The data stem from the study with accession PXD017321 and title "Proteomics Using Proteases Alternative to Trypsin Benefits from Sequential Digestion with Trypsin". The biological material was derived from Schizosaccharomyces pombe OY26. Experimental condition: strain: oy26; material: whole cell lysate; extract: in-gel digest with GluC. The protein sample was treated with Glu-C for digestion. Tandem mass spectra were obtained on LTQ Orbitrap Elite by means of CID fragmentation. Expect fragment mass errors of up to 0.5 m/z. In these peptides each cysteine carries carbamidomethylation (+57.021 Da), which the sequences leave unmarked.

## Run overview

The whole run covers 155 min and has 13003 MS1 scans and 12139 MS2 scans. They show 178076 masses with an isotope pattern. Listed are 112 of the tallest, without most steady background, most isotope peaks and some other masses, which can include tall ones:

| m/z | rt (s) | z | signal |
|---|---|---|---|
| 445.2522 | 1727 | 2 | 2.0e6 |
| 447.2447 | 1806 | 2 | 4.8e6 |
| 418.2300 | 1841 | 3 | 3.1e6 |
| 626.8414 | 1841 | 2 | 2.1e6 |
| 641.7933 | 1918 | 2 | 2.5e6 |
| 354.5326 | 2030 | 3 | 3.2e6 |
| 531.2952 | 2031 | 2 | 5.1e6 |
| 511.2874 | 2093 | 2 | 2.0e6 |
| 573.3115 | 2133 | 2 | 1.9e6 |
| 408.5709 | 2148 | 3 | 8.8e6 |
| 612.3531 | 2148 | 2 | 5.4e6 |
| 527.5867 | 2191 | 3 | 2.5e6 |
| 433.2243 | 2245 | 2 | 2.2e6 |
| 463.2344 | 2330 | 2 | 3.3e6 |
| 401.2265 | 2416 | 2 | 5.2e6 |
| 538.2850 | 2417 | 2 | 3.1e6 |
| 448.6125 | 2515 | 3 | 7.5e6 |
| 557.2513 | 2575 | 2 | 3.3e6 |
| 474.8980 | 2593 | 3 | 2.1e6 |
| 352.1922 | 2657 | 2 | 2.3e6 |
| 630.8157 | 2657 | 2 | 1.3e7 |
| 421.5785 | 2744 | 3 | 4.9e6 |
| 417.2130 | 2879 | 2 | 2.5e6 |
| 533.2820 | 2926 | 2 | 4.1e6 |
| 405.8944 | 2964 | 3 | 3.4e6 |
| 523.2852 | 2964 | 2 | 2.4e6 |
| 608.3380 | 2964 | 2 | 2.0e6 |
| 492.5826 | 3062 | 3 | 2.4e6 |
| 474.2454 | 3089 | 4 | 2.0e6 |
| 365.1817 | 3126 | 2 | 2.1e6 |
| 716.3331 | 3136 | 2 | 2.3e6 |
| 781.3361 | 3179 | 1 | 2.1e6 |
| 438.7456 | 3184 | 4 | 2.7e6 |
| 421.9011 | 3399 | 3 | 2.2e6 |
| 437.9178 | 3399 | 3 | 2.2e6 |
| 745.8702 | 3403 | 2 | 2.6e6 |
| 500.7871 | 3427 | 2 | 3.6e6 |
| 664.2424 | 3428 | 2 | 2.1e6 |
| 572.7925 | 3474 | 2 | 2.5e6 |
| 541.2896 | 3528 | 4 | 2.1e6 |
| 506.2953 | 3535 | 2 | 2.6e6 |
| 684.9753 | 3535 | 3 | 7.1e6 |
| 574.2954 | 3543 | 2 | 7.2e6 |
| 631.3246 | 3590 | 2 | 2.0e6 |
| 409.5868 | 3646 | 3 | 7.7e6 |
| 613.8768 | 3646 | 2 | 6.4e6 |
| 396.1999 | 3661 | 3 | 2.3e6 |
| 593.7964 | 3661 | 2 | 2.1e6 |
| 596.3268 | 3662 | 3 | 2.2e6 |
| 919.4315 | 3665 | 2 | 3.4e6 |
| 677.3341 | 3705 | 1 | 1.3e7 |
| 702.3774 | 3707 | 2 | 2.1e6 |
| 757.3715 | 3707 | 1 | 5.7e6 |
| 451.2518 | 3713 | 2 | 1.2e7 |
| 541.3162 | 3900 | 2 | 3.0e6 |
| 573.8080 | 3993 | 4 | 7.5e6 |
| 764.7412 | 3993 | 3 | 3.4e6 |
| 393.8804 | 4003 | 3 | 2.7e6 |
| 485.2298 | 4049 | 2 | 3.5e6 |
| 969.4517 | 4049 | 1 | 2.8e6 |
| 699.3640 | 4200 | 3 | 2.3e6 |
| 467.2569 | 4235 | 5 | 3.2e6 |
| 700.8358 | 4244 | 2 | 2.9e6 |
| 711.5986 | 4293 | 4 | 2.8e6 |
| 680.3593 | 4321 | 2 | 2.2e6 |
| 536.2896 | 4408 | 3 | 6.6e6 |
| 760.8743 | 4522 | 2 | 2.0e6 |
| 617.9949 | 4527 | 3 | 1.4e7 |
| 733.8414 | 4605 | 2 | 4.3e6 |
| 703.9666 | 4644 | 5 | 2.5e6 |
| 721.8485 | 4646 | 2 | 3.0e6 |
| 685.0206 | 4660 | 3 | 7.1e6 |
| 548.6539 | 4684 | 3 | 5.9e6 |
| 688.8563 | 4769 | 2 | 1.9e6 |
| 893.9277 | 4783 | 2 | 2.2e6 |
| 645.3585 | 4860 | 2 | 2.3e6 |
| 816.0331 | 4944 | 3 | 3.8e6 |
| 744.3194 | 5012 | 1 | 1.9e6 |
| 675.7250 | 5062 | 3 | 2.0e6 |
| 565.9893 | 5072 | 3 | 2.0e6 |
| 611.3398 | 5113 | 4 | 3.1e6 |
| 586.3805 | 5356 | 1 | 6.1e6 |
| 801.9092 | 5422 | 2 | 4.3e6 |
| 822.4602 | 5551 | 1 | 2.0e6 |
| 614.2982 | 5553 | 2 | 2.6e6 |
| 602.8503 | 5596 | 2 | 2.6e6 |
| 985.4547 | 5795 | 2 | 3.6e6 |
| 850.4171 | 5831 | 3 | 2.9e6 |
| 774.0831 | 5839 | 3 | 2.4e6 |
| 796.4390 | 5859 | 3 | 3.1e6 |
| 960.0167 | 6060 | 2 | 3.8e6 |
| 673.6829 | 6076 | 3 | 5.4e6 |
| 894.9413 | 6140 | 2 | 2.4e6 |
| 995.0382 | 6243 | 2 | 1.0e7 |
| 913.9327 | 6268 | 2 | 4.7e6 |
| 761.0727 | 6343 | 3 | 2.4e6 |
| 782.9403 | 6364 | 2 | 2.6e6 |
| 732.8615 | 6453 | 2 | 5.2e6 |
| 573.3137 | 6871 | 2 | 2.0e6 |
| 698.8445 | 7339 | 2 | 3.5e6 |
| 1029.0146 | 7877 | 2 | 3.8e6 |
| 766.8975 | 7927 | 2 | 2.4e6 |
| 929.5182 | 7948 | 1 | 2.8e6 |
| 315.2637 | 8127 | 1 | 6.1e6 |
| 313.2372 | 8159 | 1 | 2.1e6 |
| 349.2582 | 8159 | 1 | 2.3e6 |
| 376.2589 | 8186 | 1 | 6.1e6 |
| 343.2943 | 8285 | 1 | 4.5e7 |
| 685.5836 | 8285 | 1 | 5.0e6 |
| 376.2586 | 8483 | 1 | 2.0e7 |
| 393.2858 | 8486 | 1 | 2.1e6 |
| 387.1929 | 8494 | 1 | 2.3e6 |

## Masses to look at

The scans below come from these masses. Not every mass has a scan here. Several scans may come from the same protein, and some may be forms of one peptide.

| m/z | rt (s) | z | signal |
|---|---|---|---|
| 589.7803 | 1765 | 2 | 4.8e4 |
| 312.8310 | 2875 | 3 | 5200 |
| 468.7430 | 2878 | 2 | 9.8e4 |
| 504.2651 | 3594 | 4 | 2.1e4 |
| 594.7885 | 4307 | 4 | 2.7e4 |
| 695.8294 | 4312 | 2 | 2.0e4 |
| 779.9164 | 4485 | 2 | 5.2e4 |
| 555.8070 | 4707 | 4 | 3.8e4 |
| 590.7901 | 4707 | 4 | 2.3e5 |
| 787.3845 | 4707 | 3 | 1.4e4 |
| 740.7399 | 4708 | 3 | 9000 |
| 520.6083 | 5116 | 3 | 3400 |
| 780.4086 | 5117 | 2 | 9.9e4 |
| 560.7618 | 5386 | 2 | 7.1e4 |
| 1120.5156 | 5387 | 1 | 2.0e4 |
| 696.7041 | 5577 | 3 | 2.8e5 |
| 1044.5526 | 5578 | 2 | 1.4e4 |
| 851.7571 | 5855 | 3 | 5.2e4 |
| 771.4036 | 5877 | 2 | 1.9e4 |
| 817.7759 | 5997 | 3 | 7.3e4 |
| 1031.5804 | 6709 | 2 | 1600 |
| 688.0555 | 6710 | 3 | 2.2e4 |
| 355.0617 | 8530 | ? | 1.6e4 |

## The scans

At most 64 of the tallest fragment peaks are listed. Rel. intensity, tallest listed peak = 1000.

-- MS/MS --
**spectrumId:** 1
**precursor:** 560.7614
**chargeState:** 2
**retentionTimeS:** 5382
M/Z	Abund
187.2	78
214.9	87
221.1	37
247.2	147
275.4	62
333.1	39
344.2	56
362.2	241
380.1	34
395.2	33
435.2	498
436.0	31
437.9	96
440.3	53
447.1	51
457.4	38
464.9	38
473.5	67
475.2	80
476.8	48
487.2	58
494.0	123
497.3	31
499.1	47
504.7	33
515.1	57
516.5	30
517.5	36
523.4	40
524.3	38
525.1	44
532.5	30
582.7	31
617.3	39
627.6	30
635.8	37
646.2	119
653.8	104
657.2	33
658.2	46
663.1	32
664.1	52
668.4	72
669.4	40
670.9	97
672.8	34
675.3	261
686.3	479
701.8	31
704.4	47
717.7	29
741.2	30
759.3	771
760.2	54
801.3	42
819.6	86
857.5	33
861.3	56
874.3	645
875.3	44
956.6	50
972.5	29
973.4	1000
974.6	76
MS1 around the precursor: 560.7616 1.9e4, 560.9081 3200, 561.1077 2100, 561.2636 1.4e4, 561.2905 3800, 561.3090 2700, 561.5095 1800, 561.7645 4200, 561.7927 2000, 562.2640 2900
Assigned peaks: {"y2 +VE": 247.2, "y3 +D": 362.2, "y4 +L": 475.2, "y6 +PN": 686.3, "y7 +D": 801.3, "b2 +YG": 221.1, "b4 +VD": 435.2, "b6 +PN": 646.2, "b7 +L": 759.3, "b8 +D": 874.3, "b9 +V": 973.4, "y3-H2O": 344.2, "y6-H2O": 668.4, "b4 isotope": 436.0, "b7 isotope": 760.2, "b8 isotope": 875.3, "b9 isotope": 974.6}
Possible identities:
1) YGVDPNLDVE (prob. 99%)

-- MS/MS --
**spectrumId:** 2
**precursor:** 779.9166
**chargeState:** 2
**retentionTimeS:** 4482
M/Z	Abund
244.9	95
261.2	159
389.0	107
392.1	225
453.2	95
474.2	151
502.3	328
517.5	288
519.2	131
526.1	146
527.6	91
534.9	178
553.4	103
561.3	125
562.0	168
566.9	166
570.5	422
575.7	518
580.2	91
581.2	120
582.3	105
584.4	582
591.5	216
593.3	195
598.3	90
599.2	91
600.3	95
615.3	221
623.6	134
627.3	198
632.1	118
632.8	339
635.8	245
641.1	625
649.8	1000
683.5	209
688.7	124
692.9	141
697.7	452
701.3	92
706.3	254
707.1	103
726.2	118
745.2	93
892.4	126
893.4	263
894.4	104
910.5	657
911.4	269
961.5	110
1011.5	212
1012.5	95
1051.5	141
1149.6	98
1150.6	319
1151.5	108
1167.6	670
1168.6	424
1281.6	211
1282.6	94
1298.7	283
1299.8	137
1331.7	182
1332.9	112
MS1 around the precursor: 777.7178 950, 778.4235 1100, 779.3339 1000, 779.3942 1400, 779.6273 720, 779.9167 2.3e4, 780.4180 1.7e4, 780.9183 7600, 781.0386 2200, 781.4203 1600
Assigned peaks: {"y2 +IE": 261.2, "y3 +M": 392.1, "y9": 961.5, "y13": 1331.7, "b6": 598.3, "b7 +K": 726.2, "b9 +AI": 910.5, "b10 +T": 1011.5, "b11++ +G": 534.9, "b12 +V": 1167.6, "b12++": 584.4, "b13 +M": 1298.7, "b13++": 649.8, "b5-NH3": 453.2, "b6-H2O": 580.2, "b6-NH3": 581.2, "b9-H2O": 892.4, "b9-NH3": 893.4, "b11-NH3": 1051.5, "b12-H2O": 1149.6, "b12-NH3": 1150.6, "b13-NH3": 1281.6, "b9-NH3 isotope": 894.4, "b9 isotope": 911.4, "b10 isotope": 1012.5, "b12-NH3 isotope": 1151.5, "b12 isotope": 1168.6, "b13-NH3 isotope": 1282.6, "b13 isotope": 1299.8}
Possible identities:
1) QVANGQKAITGVMIE (prob. 99%)

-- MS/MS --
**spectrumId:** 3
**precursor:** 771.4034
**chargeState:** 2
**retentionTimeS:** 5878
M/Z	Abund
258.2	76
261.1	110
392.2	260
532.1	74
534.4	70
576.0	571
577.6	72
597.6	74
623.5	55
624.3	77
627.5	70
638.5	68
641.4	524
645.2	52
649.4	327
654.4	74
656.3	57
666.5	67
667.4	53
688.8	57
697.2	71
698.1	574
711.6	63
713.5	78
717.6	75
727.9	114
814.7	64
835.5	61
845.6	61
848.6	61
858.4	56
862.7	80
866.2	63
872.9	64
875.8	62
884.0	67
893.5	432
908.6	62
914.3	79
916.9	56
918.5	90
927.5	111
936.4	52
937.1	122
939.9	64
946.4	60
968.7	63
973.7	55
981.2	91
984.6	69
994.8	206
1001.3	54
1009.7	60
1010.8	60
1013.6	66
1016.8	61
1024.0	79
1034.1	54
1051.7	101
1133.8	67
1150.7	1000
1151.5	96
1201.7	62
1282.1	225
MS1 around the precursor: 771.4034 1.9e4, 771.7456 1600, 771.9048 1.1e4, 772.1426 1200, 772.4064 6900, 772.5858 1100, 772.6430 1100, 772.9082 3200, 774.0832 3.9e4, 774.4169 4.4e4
Relative to scan 2, the neutral mass is about 17.03 Da lighter. Recurring here: scan 2's y2 and y3. Shifted by that mass, divided by the ion's charge: scan 2's b9 to 893.5, b10 to 994.8, b12 to 1150.7, b12++ to 576.0, b13++ to 641.4.
Assigned peaks: {"y2 +IE": 261.1, "y3 +M": 392.2, "y6 +TGV": 649.4, "y13++": 666.5, "b9": 893.5, "b10 +T": 994.8, "b11 +G": 1051.7, "b12 +V": 1150.7, "b12++": 576.0, "b13++ +M": 641.4, "b14++ +I": 698.1, "b12 isotope": 1151.5}
Possible identities:
1) [Gln->pyro-Glu]-QVANGQKAITGVMIE (prob. 99%)

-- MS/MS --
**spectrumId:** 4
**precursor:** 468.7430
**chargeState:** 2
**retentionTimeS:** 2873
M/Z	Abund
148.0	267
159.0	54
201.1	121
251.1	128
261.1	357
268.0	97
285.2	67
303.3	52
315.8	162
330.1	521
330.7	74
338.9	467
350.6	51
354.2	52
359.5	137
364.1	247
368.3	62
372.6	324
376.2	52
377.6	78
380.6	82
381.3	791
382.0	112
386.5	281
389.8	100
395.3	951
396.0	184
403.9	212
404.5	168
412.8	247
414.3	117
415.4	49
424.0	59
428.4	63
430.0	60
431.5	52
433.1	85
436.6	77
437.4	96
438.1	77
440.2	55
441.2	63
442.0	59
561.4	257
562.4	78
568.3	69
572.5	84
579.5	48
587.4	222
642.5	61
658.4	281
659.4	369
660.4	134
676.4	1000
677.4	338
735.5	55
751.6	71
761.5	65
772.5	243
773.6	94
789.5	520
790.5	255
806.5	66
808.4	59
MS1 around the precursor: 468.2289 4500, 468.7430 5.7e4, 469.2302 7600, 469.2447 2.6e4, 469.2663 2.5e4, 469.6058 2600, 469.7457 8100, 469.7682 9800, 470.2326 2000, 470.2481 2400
Assigned peaks: {"y1 +E": 148.0, "y2 +L": 261.1, "y3 +D": 376.2, "y6 +REF": 808.4, "b2 +KR": 285.2, "b3 +E": 414.3, "b4 +F": 561.4, "b5 +D": 676.4, "b5++": 338.9, "b6 +L": 789.5, "b6++": 395.3, "b5-H2O": 658.4, "b5-NH3": 659.4, "b6-NH3": 772.5, "b4 isotope": 562.4, "b5-NH3 isotope": 660.4, "b5 isotope": 677.4, "b6-NH3 isotope": 773.6}
Possible identities:
1) KREFDLE (prob. 90%)

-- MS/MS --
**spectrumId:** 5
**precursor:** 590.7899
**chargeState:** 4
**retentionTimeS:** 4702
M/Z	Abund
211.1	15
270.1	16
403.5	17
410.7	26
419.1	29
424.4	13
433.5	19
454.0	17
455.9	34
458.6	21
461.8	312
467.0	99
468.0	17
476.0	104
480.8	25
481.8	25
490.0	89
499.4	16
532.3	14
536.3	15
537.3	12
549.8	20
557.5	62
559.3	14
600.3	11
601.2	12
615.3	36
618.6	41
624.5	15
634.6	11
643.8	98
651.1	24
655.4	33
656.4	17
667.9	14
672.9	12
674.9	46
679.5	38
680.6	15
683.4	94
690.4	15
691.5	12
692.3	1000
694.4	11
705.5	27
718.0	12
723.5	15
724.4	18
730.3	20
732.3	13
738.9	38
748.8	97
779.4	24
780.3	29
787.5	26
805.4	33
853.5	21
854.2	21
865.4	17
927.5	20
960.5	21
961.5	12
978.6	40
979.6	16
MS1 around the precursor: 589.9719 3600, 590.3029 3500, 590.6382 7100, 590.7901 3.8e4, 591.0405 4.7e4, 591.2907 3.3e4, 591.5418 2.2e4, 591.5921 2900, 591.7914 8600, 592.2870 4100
Assigned peaks: {"y6": 780.3, "y7 +F": 927.5, "y11++": 643.8, "y12++ +P": 692.3, "y12+++": 461.8, "y13++ +L": 748.8, "y15++ +PL": 853.5, "b5": 655.4, "b8 +PLL": 978.6, "b8++": 490.0, "b8-H2O": 960.5, "b5 isotope": 656.4, "b8-H2O isotope": 961.5, "b8 isotope": 979.6}
Possible identities:
1) [Acetyl]-MDKHTPLLPGDSVFSRCKTE (prob. 99%)

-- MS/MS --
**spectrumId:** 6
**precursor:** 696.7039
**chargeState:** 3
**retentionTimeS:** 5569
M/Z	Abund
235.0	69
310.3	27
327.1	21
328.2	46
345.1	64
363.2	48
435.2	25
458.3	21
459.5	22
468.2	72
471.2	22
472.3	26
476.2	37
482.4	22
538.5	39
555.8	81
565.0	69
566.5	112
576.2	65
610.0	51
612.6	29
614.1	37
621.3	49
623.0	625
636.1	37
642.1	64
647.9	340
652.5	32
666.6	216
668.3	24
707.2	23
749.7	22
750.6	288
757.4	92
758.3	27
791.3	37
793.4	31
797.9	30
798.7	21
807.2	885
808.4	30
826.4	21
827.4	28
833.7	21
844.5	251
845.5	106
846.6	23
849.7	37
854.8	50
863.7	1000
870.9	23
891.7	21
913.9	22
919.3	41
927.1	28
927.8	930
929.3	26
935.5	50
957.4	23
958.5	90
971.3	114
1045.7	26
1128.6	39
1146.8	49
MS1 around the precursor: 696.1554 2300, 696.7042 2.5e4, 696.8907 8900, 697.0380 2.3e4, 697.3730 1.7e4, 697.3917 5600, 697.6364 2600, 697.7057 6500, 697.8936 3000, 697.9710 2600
Assigned peaks: {"y2 +SE": 235.0, "y3 +Q": 363.2, "y4 +I": 476.2, "y7 +PAL": 757.4, "y8 +S": 844.5, "y9 +I": 957.4, "b4": 472.3, "b8": 935.5, "b10++ +PV": 566.5, "b11++ +I": 623.0, "b12++ +S": 666.6, "b14++ +PA": 750.6, "b15++ +L": 807.2, "b16++ +I": 863.7, "b17++ +Q": 927.8, "b18++ +S": 971.3, "b18+++": 647.9, "y4-H2O": 458.3, "y8-H2O": 826.4, "y7 isotope": 758.3, "y8 isotope": 845.5}
Possible identities:
1) DSRIKGYDPVISPALIQSE (prob. 99%)

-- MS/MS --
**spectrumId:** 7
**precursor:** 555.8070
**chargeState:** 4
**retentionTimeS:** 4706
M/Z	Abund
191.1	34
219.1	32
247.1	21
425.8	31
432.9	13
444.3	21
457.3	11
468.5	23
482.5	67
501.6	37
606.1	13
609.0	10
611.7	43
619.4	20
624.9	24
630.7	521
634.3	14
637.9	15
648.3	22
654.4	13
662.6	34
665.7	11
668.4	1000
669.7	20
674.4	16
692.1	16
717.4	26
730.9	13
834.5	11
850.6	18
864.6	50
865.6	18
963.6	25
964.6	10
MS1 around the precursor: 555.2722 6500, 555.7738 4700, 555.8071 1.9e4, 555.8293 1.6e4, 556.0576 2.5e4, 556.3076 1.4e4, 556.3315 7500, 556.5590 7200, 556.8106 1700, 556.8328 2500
Assigned peaks: {"y12+++": 425.8, "y13+++ +K": 468.5, "y18+++": 630.7, "y19+++ +I": 668.4, "b2 +AF": 219.1, "a2": 191.1}
Possible identities:
1) AFIGMLQGKNSGKTIVKIADE (prob. 95%)

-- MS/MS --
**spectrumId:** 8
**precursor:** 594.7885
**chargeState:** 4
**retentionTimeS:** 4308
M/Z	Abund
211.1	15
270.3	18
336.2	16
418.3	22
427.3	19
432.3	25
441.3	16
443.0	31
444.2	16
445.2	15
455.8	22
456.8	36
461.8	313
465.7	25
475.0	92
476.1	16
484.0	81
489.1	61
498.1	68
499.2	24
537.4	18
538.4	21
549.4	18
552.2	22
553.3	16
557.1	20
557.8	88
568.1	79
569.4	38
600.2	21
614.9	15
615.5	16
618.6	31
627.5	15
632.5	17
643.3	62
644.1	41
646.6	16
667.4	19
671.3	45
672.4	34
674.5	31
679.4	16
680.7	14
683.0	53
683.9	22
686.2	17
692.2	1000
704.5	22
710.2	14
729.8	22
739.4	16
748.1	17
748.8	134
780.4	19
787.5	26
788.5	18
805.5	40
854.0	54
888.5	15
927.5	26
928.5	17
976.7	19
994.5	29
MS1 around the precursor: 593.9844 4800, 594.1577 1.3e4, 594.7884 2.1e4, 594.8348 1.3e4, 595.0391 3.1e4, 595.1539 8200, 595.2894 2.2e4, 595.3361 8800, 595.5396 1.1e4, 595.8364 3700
Relative to scan 5, this peptide measures about 15.99 Da heavier. The peaks in common include that scan's y7, y12++, y12+++ and y13++. Shifted by that mass: scan 5's b5 to 671.3, b8 to 994.5.
Assigned peaks: {"y7": 927.5, "y12++": 692.2, "y12+++": 461.8, "y13++ +L": 748.8, "b5": 671.3, "b8 +PLL": 994.5, "b13+++": 484.0, "b4-H2O": 552.2, "y7 isotope": 928.5}
Possible identities:
1) [Acetyl]-M[Oxidation]DKHTPLLPGDSVFSRCKTE (prob. 98%)

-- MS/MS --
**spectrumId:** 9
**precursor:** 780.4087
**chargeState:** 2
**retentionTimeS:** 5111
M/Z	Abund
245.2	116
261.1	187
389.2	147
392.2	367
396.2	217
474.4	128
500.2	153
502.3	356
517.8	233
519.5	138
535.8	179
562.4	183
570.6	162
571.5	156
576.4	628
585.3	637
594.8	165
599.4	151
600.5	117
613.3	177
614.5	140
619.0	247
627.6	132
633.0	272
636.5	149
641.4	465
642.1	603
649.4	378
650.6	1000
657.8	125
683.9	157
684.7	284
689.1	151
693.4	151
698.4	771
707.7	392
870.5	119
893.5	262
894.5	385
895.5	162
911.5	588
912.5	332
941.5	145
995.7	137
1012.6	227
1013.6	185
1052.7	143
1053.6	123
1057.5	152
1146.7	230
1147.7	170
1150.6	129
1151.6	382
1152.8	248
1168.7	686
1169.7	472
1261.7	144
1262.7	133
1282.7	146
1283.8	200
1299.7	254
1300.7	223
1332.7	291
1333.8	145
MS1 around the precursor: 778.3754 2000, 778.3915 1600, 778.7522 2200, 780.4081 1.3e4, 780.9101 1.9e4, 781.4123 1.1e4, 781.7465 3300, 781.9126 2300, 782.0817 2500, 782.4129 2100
Compared with scan 3, the neutral mass is about 18.01 Da heavier. Recurring here: that scan's y2, y3 and y6. Shifted by that mass, divided by the ion's charge: scan 3's b9 to 911.5, b10 to 1012.6, b12 to 1168.7, b13++ to 650.6.
Assigned peaks: {"y2 +IE": 261.1, "y3 +M": 392.2, "y6 +TGV": 649.4, "y11": 1146.7, "y12 +N[Deamidated]": 1261.7, "y13 +A": 1332.7, "b6": 599.4, "b9 +KAI": 911.5, "b10 +T": 1012.6, "b12 +GV": 1168.7, "b13 +M": 1299.7, "b13++": 650.6, "b4-H2O": 396.2, "b9-H2O": 893.5, "b9-NH3": 894.5, "b10-NH3": 995.7, "b12-H2O": 1150.6, "b12-NH3": 1151.6, "b13-NH3": 1282.7, "b9-NH3 isotope": 895.5, "b9 isotope": 912.5, "b10 isotope": 1013.6, "y11 isotope": 1147.7, "b12-NH3 isotope": 1152.8, "b12 isotope": 1169.7, "y12 isotope": 1262.7, "b13 isotope": 1300.7, "y13 isotope": 1333.8}
Possible identities:
1) QVAN[Deamidated]GQKAITGVMIE (prob. 90%)
2) QVANGQ[Deamidated]KAITGVMIE (prob. 5%)
These differ only in where the modification sits.

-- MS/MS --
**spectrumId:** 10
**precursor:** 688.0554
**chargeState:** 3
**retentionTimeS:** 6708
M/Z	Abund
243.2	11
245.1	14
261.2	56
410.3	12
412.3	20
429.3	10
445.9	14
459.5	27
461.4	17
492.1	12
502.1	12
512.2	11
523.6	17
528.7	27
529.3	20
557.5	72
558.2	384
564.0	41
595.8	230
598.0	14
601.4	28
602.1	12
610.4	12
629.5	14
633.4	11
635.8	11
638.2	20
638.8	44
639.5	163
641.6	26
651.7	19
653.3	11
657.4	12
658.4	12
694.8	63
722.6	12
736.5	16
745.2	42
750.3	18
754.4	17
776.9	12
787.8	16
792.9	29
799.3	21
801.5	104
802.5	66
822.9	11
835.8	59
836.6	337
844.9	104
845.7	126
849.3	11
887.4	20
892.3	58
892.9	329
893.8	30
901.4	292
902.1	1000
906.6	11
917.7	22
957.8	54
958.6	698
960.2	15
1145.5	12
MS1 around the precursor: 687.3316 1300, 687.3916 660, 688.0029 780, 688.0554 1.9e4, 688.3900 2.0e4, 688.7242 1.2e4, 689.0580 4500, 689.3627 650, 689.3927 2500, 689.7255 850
Assigned peaks: {"y2 +LE": 261.2, "b8++": 459.5, "b12++": 694.8, "b13++ +T": 745.2, "b15++ +IS": 844.9, "b16++ +L": 901.4, "b17+++ +L": 639.5, "b14++ or b7-NH3": 801.5}
Possible identities:
1) YIKDGKIVPMEITISLLE (prob. 98%)

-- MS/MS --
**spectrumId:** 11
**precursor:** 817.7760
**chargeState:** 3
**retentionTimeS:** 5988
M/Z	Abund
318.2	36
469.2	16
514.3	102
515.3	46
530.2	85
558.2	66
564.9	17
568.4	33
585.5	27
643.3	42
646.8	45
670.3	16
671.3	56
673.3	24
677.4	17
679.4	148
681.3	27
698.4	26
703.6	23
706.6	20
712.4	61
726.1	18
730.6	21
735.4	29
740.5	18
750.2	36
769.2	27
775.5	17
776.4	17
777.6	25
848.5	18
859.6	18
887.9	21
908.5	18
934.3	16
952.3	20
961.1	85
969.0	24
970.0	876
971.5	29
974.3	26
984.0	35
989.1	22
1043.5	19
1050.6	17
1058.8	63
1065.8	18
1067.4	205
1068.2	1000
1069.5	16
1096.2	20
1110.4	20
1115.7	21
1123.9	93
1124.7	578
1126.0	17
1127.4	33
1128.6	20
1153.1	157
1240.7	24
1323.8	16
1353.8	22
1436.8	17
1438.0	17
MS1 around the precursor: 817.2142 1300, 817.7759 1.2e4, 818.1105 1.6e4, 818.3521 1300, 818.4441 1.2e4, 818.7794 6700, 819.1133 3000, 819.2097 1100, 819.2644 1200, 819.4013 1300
Assigned peaks: {"y3 +IGE": 318.2, "y5 +PV": 514.3, "b7": 698.4, "b17++": 887.9, "b18++ +Y": 970.0, "b19+++ +P": 679.4, "b22++ +VIG": 1153.1, "b7-NH3": 681.3, "b21++ or y21-H2O++": 1123.9, "y5 isotope": 515.3}
Possible identities:
1) VSNNAVIIKKYLDSTAGYPVIGE (prob. 90%)

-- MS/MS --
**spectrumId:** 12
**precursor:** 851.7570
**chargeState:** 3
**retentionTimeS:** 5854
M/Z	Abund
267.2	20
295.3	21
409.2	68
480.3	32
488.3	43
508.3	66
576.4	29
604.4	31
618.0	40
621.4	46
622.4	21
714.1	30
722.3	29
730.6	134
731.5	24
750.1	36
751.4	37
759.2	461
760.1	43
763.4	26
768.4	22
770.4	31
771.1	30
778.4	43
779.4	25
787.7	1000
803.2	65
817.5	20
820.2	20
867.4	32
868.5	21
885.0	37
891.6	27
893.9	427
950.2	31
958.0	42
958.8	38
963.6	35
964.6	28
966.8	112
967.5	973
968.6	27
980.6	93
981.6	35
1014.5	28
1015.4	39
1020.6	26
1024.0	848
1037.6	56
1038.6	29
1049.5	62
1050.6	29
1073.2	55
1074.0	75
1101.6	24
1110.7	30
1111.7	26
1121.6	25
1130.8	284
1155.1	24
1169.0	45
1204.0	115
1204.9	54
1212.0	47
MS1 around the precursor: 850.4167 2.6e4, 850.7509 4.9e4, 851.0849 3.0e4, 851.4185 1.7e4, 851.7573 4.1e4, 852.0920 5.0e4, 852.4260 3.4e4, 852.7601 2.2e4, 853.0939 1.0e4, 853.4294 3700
Assigned peaks: {"y4": 488.3, "y6 +CD": 763.4, "y7 +Q": 891.6, "y9 +GT": 1049.5, "y14++": 730.6, "y15++ +G": 759.2, "y16++ +G": 787.7, "y18++ +VL": 893.9, "y19++ +F": 967.5, "y20++ +I": 1024.0, "y21++ +V": 1073.2, "b3 +MYN": 409.2, "b4 +V": 508.3, "b5 +I": 621.4, "b6 +F": 768.4, "b7 +V": 867.4, "b8 +L": 980.6, "b9 +G": 1037.6, "b23++": 1204.0, "b6-NH3": 751.4, "b8-NH3": 963.6, "a2": 267.2, "b5 isotope": 622.4, "b7 isotope": 868.5, "b8 isotope": 981.6, "b9 isotope": 1038.6, "y9 isotope": 1050.6}
Possible identities:
1) MYNVIFVLGGPGAGKGTQCDRLAE (prob. 99%)

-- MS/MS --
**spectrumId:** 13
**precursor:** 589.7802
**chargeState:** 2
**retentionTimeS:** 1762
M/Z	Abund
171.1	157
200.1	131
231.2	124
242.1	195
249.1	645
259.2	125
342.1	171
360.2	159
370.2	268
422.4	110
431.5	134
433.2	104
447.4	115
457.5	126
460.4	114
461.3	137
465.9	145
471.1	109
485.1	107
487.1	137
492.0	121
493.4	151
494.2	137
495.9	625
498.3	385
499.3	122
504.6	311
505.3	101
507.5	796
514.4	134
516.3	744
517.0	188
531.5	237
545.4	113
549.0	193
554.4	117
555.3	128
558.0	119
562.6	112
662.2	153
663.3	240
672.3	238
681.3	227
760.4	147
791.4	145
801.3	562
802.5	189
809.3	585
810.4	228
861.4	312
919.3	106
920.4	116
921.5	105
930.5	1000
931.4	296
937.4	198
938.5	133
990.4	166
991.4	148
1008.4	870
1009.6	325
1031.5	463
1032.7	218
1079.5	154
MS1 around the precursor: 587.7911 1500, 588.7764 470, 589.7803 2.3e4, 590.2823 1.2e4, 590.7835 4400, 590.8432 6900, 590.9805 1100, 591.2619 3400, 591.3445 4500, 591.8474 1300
Assigned peaks: {"y2 +TE": 249.1, "y6": 681.3, "y7 +K": 809.3, "y8 +Q": 937.4, "y9 +A": 1008.4, "y9++": 504.6, "y10 +A": 1079.5, "b2 +VA": 171.1, "b3 +A": 242.1, "b4 +Q": 370.2, "b5 +K": 498.3, "b7 +SS": 672.3, "b8 +E": 801.3, "b9 +E": 930.5, "b10 +T": 1031.5, "b10++": 516.3, "y6-H2O": 663.3, "y8-H2O": 919.3, "y9-H2O": 990.4, "a4": 342.1, "b5 isotope": 499.3, "b8 isotope": 802.5, "y7 isotope": 810.4, "b9 isotope": 931.4, "y8 isotope": 938.5}
Possible identities:
1) VAAQKSSEETE (prob. 99%)

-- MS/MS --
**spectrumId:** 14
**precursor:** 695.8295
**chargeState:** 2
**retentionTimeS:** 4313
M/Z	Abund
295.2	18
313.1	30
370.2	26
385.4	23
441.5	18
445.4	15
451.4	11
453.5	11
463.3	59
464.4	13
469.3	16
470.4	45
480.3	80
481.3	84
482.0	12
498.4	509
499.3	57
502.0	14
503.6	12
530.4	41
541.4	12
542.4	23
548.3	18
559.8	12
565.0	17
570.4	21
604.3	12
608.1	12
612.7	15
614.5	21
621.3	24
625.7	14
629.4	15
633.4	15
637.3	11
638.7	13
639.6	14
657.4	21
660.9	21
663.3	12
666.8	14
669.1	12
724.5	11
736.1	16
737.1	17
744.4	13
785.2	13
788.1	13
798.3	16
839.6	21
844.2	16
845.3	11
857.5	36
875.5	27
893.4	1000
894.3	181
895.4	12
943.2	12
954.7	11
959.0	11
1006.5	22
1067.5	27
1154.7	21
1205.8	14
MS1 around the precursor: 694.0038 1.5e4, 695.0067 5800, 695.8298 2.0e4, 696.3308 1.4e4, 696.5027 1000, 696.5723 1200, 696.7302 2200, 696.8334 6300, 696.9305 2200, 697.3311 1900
Assigned peaks: {"y8": 893.4, "y9 +I": 1006.5, "b4": 385.4, "b5 +I": 498.4, "b8 +PED": 839.6, "b10 +DL": 1067.5, "b11 +S": 1154.7, "b12++ +S": 621.3, "y8-H2O": 875.5, "b5-H2O": 480.3, "b5-NH3": 481.3, "a5": 470.4, "b5 isotope": 499.3, "y8 isotope": 894.3}
Possible identities:
1) GKQAIPEDDLSSM (prob. 99%)

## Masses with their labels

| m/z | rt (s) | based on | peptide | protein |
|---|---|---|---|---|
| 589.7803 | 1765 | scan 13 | VAAQKSSEETE | rpn10 |
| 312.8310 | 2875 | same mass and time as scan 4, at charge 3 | KREFDLE | SPAPB24D3.08c |
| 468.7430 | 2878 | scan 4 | KREFDLE | SPAPB24D3.08c |
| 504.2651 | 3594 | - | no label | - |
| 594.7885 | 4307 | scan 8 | [Acetyl]-M[Oxidation]DKHTPLLPGDSVFSRCKTE | SPAC24H6.10c |
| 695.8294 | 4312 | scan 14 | GKQAIPEDDLSSM | SPAC24H6.10c |
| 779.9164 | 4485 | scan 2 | QVANGQKAITGVMIE | SPAC24H6.10c |
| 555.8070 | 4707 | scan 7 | AFIGMLQGKNSGKTIVKIADE | SPAPB24D3.08c |
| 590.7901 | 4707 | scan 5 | [Acetyl]-MDKHTPLLPGDSVFSRCKTE | SPAC24H6.10c |
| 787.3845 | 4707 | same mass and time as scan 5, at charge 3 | [Acetyl]-MDKHTPLLPGDSVFSRCKTE | SPAC24H6.10c |
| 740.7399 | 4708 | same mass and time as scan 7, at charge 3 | AFIGMLQGKNSGKTIVKIADE | SPAPB24D3.08c |
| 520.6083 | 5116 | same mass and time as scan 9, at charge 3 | QVAN[Deamidated]GQKAITGVMIE (site uncertain) | SPAC24H6.10c |
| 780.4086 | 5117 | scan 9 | QVAN[Deamidated]GQKAITGVMIE (site uncertain) | SPAC24H6.10c |
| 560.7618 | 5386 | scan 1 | YGVDPNLDVE | rpn10 |
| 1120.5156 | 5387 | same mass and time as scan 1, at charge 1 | YGVDPNLDVE | rpn10 |
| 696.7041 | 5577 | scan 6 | DSRIKGYDPVISPALIQSE | SPAC24H6.10c |
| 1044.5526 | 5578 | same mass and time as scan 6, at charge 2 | DSRIKGYDPVISPALIQSE | SPAC24H6.10c |
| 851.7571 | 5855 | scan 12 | MYNVIFVLGGPGAGKGTQCDRLAE | SPCC1795.05c |
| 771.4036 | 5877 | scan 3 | [Gln->pyro-Glu]-QVANGQKAITGVMIE | SPAC24H6.10c |
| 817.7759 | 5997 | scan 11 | VSNNAVIIKKYLDSTAGYPVIGE | SPAPB24D3.08c |
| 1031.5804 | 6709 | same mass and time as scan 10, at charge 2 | YIKDGKIVPMEITISLLE | SPCC1795.05c |
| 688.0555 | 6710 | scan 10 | YIKDGKIVPMEITISLLE | SPCC1795.05c |
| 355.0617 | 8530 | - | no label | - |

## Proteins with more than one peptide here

- Scans 1 and 13: 2 peptides of 26S proteasome regulatory subunit rpn10 (rpn10, O94444). These scans cover residues 200-209 and 227-237 of its 243 residues.
- Scans 2, 3, 5, 6, 8, 9 and 14: 4 peptides of Putative phospho-2-dehydro-3-deoxyheptonate aldolase (SPAC24H6.10c, Q09755). These scans cover residues 1-39, 303-317 and 323-335 of its 368 residues.
- Scans 4, 7 and 11: 3 peptides of Zinc-type alcohol dehydrogenase-like protein PB24D3.08c (SPAPB24D3.08c, Q9C0Y6). These scans cover residues 2-24, 30-36 and 329-349 of its 349 residues.
- Scans 10 and 12: 2 peptides of Uridylate kinase (SPCC1795.05c, O59771). These scans cover residues 1-24 and 56-73 of its 191 residues.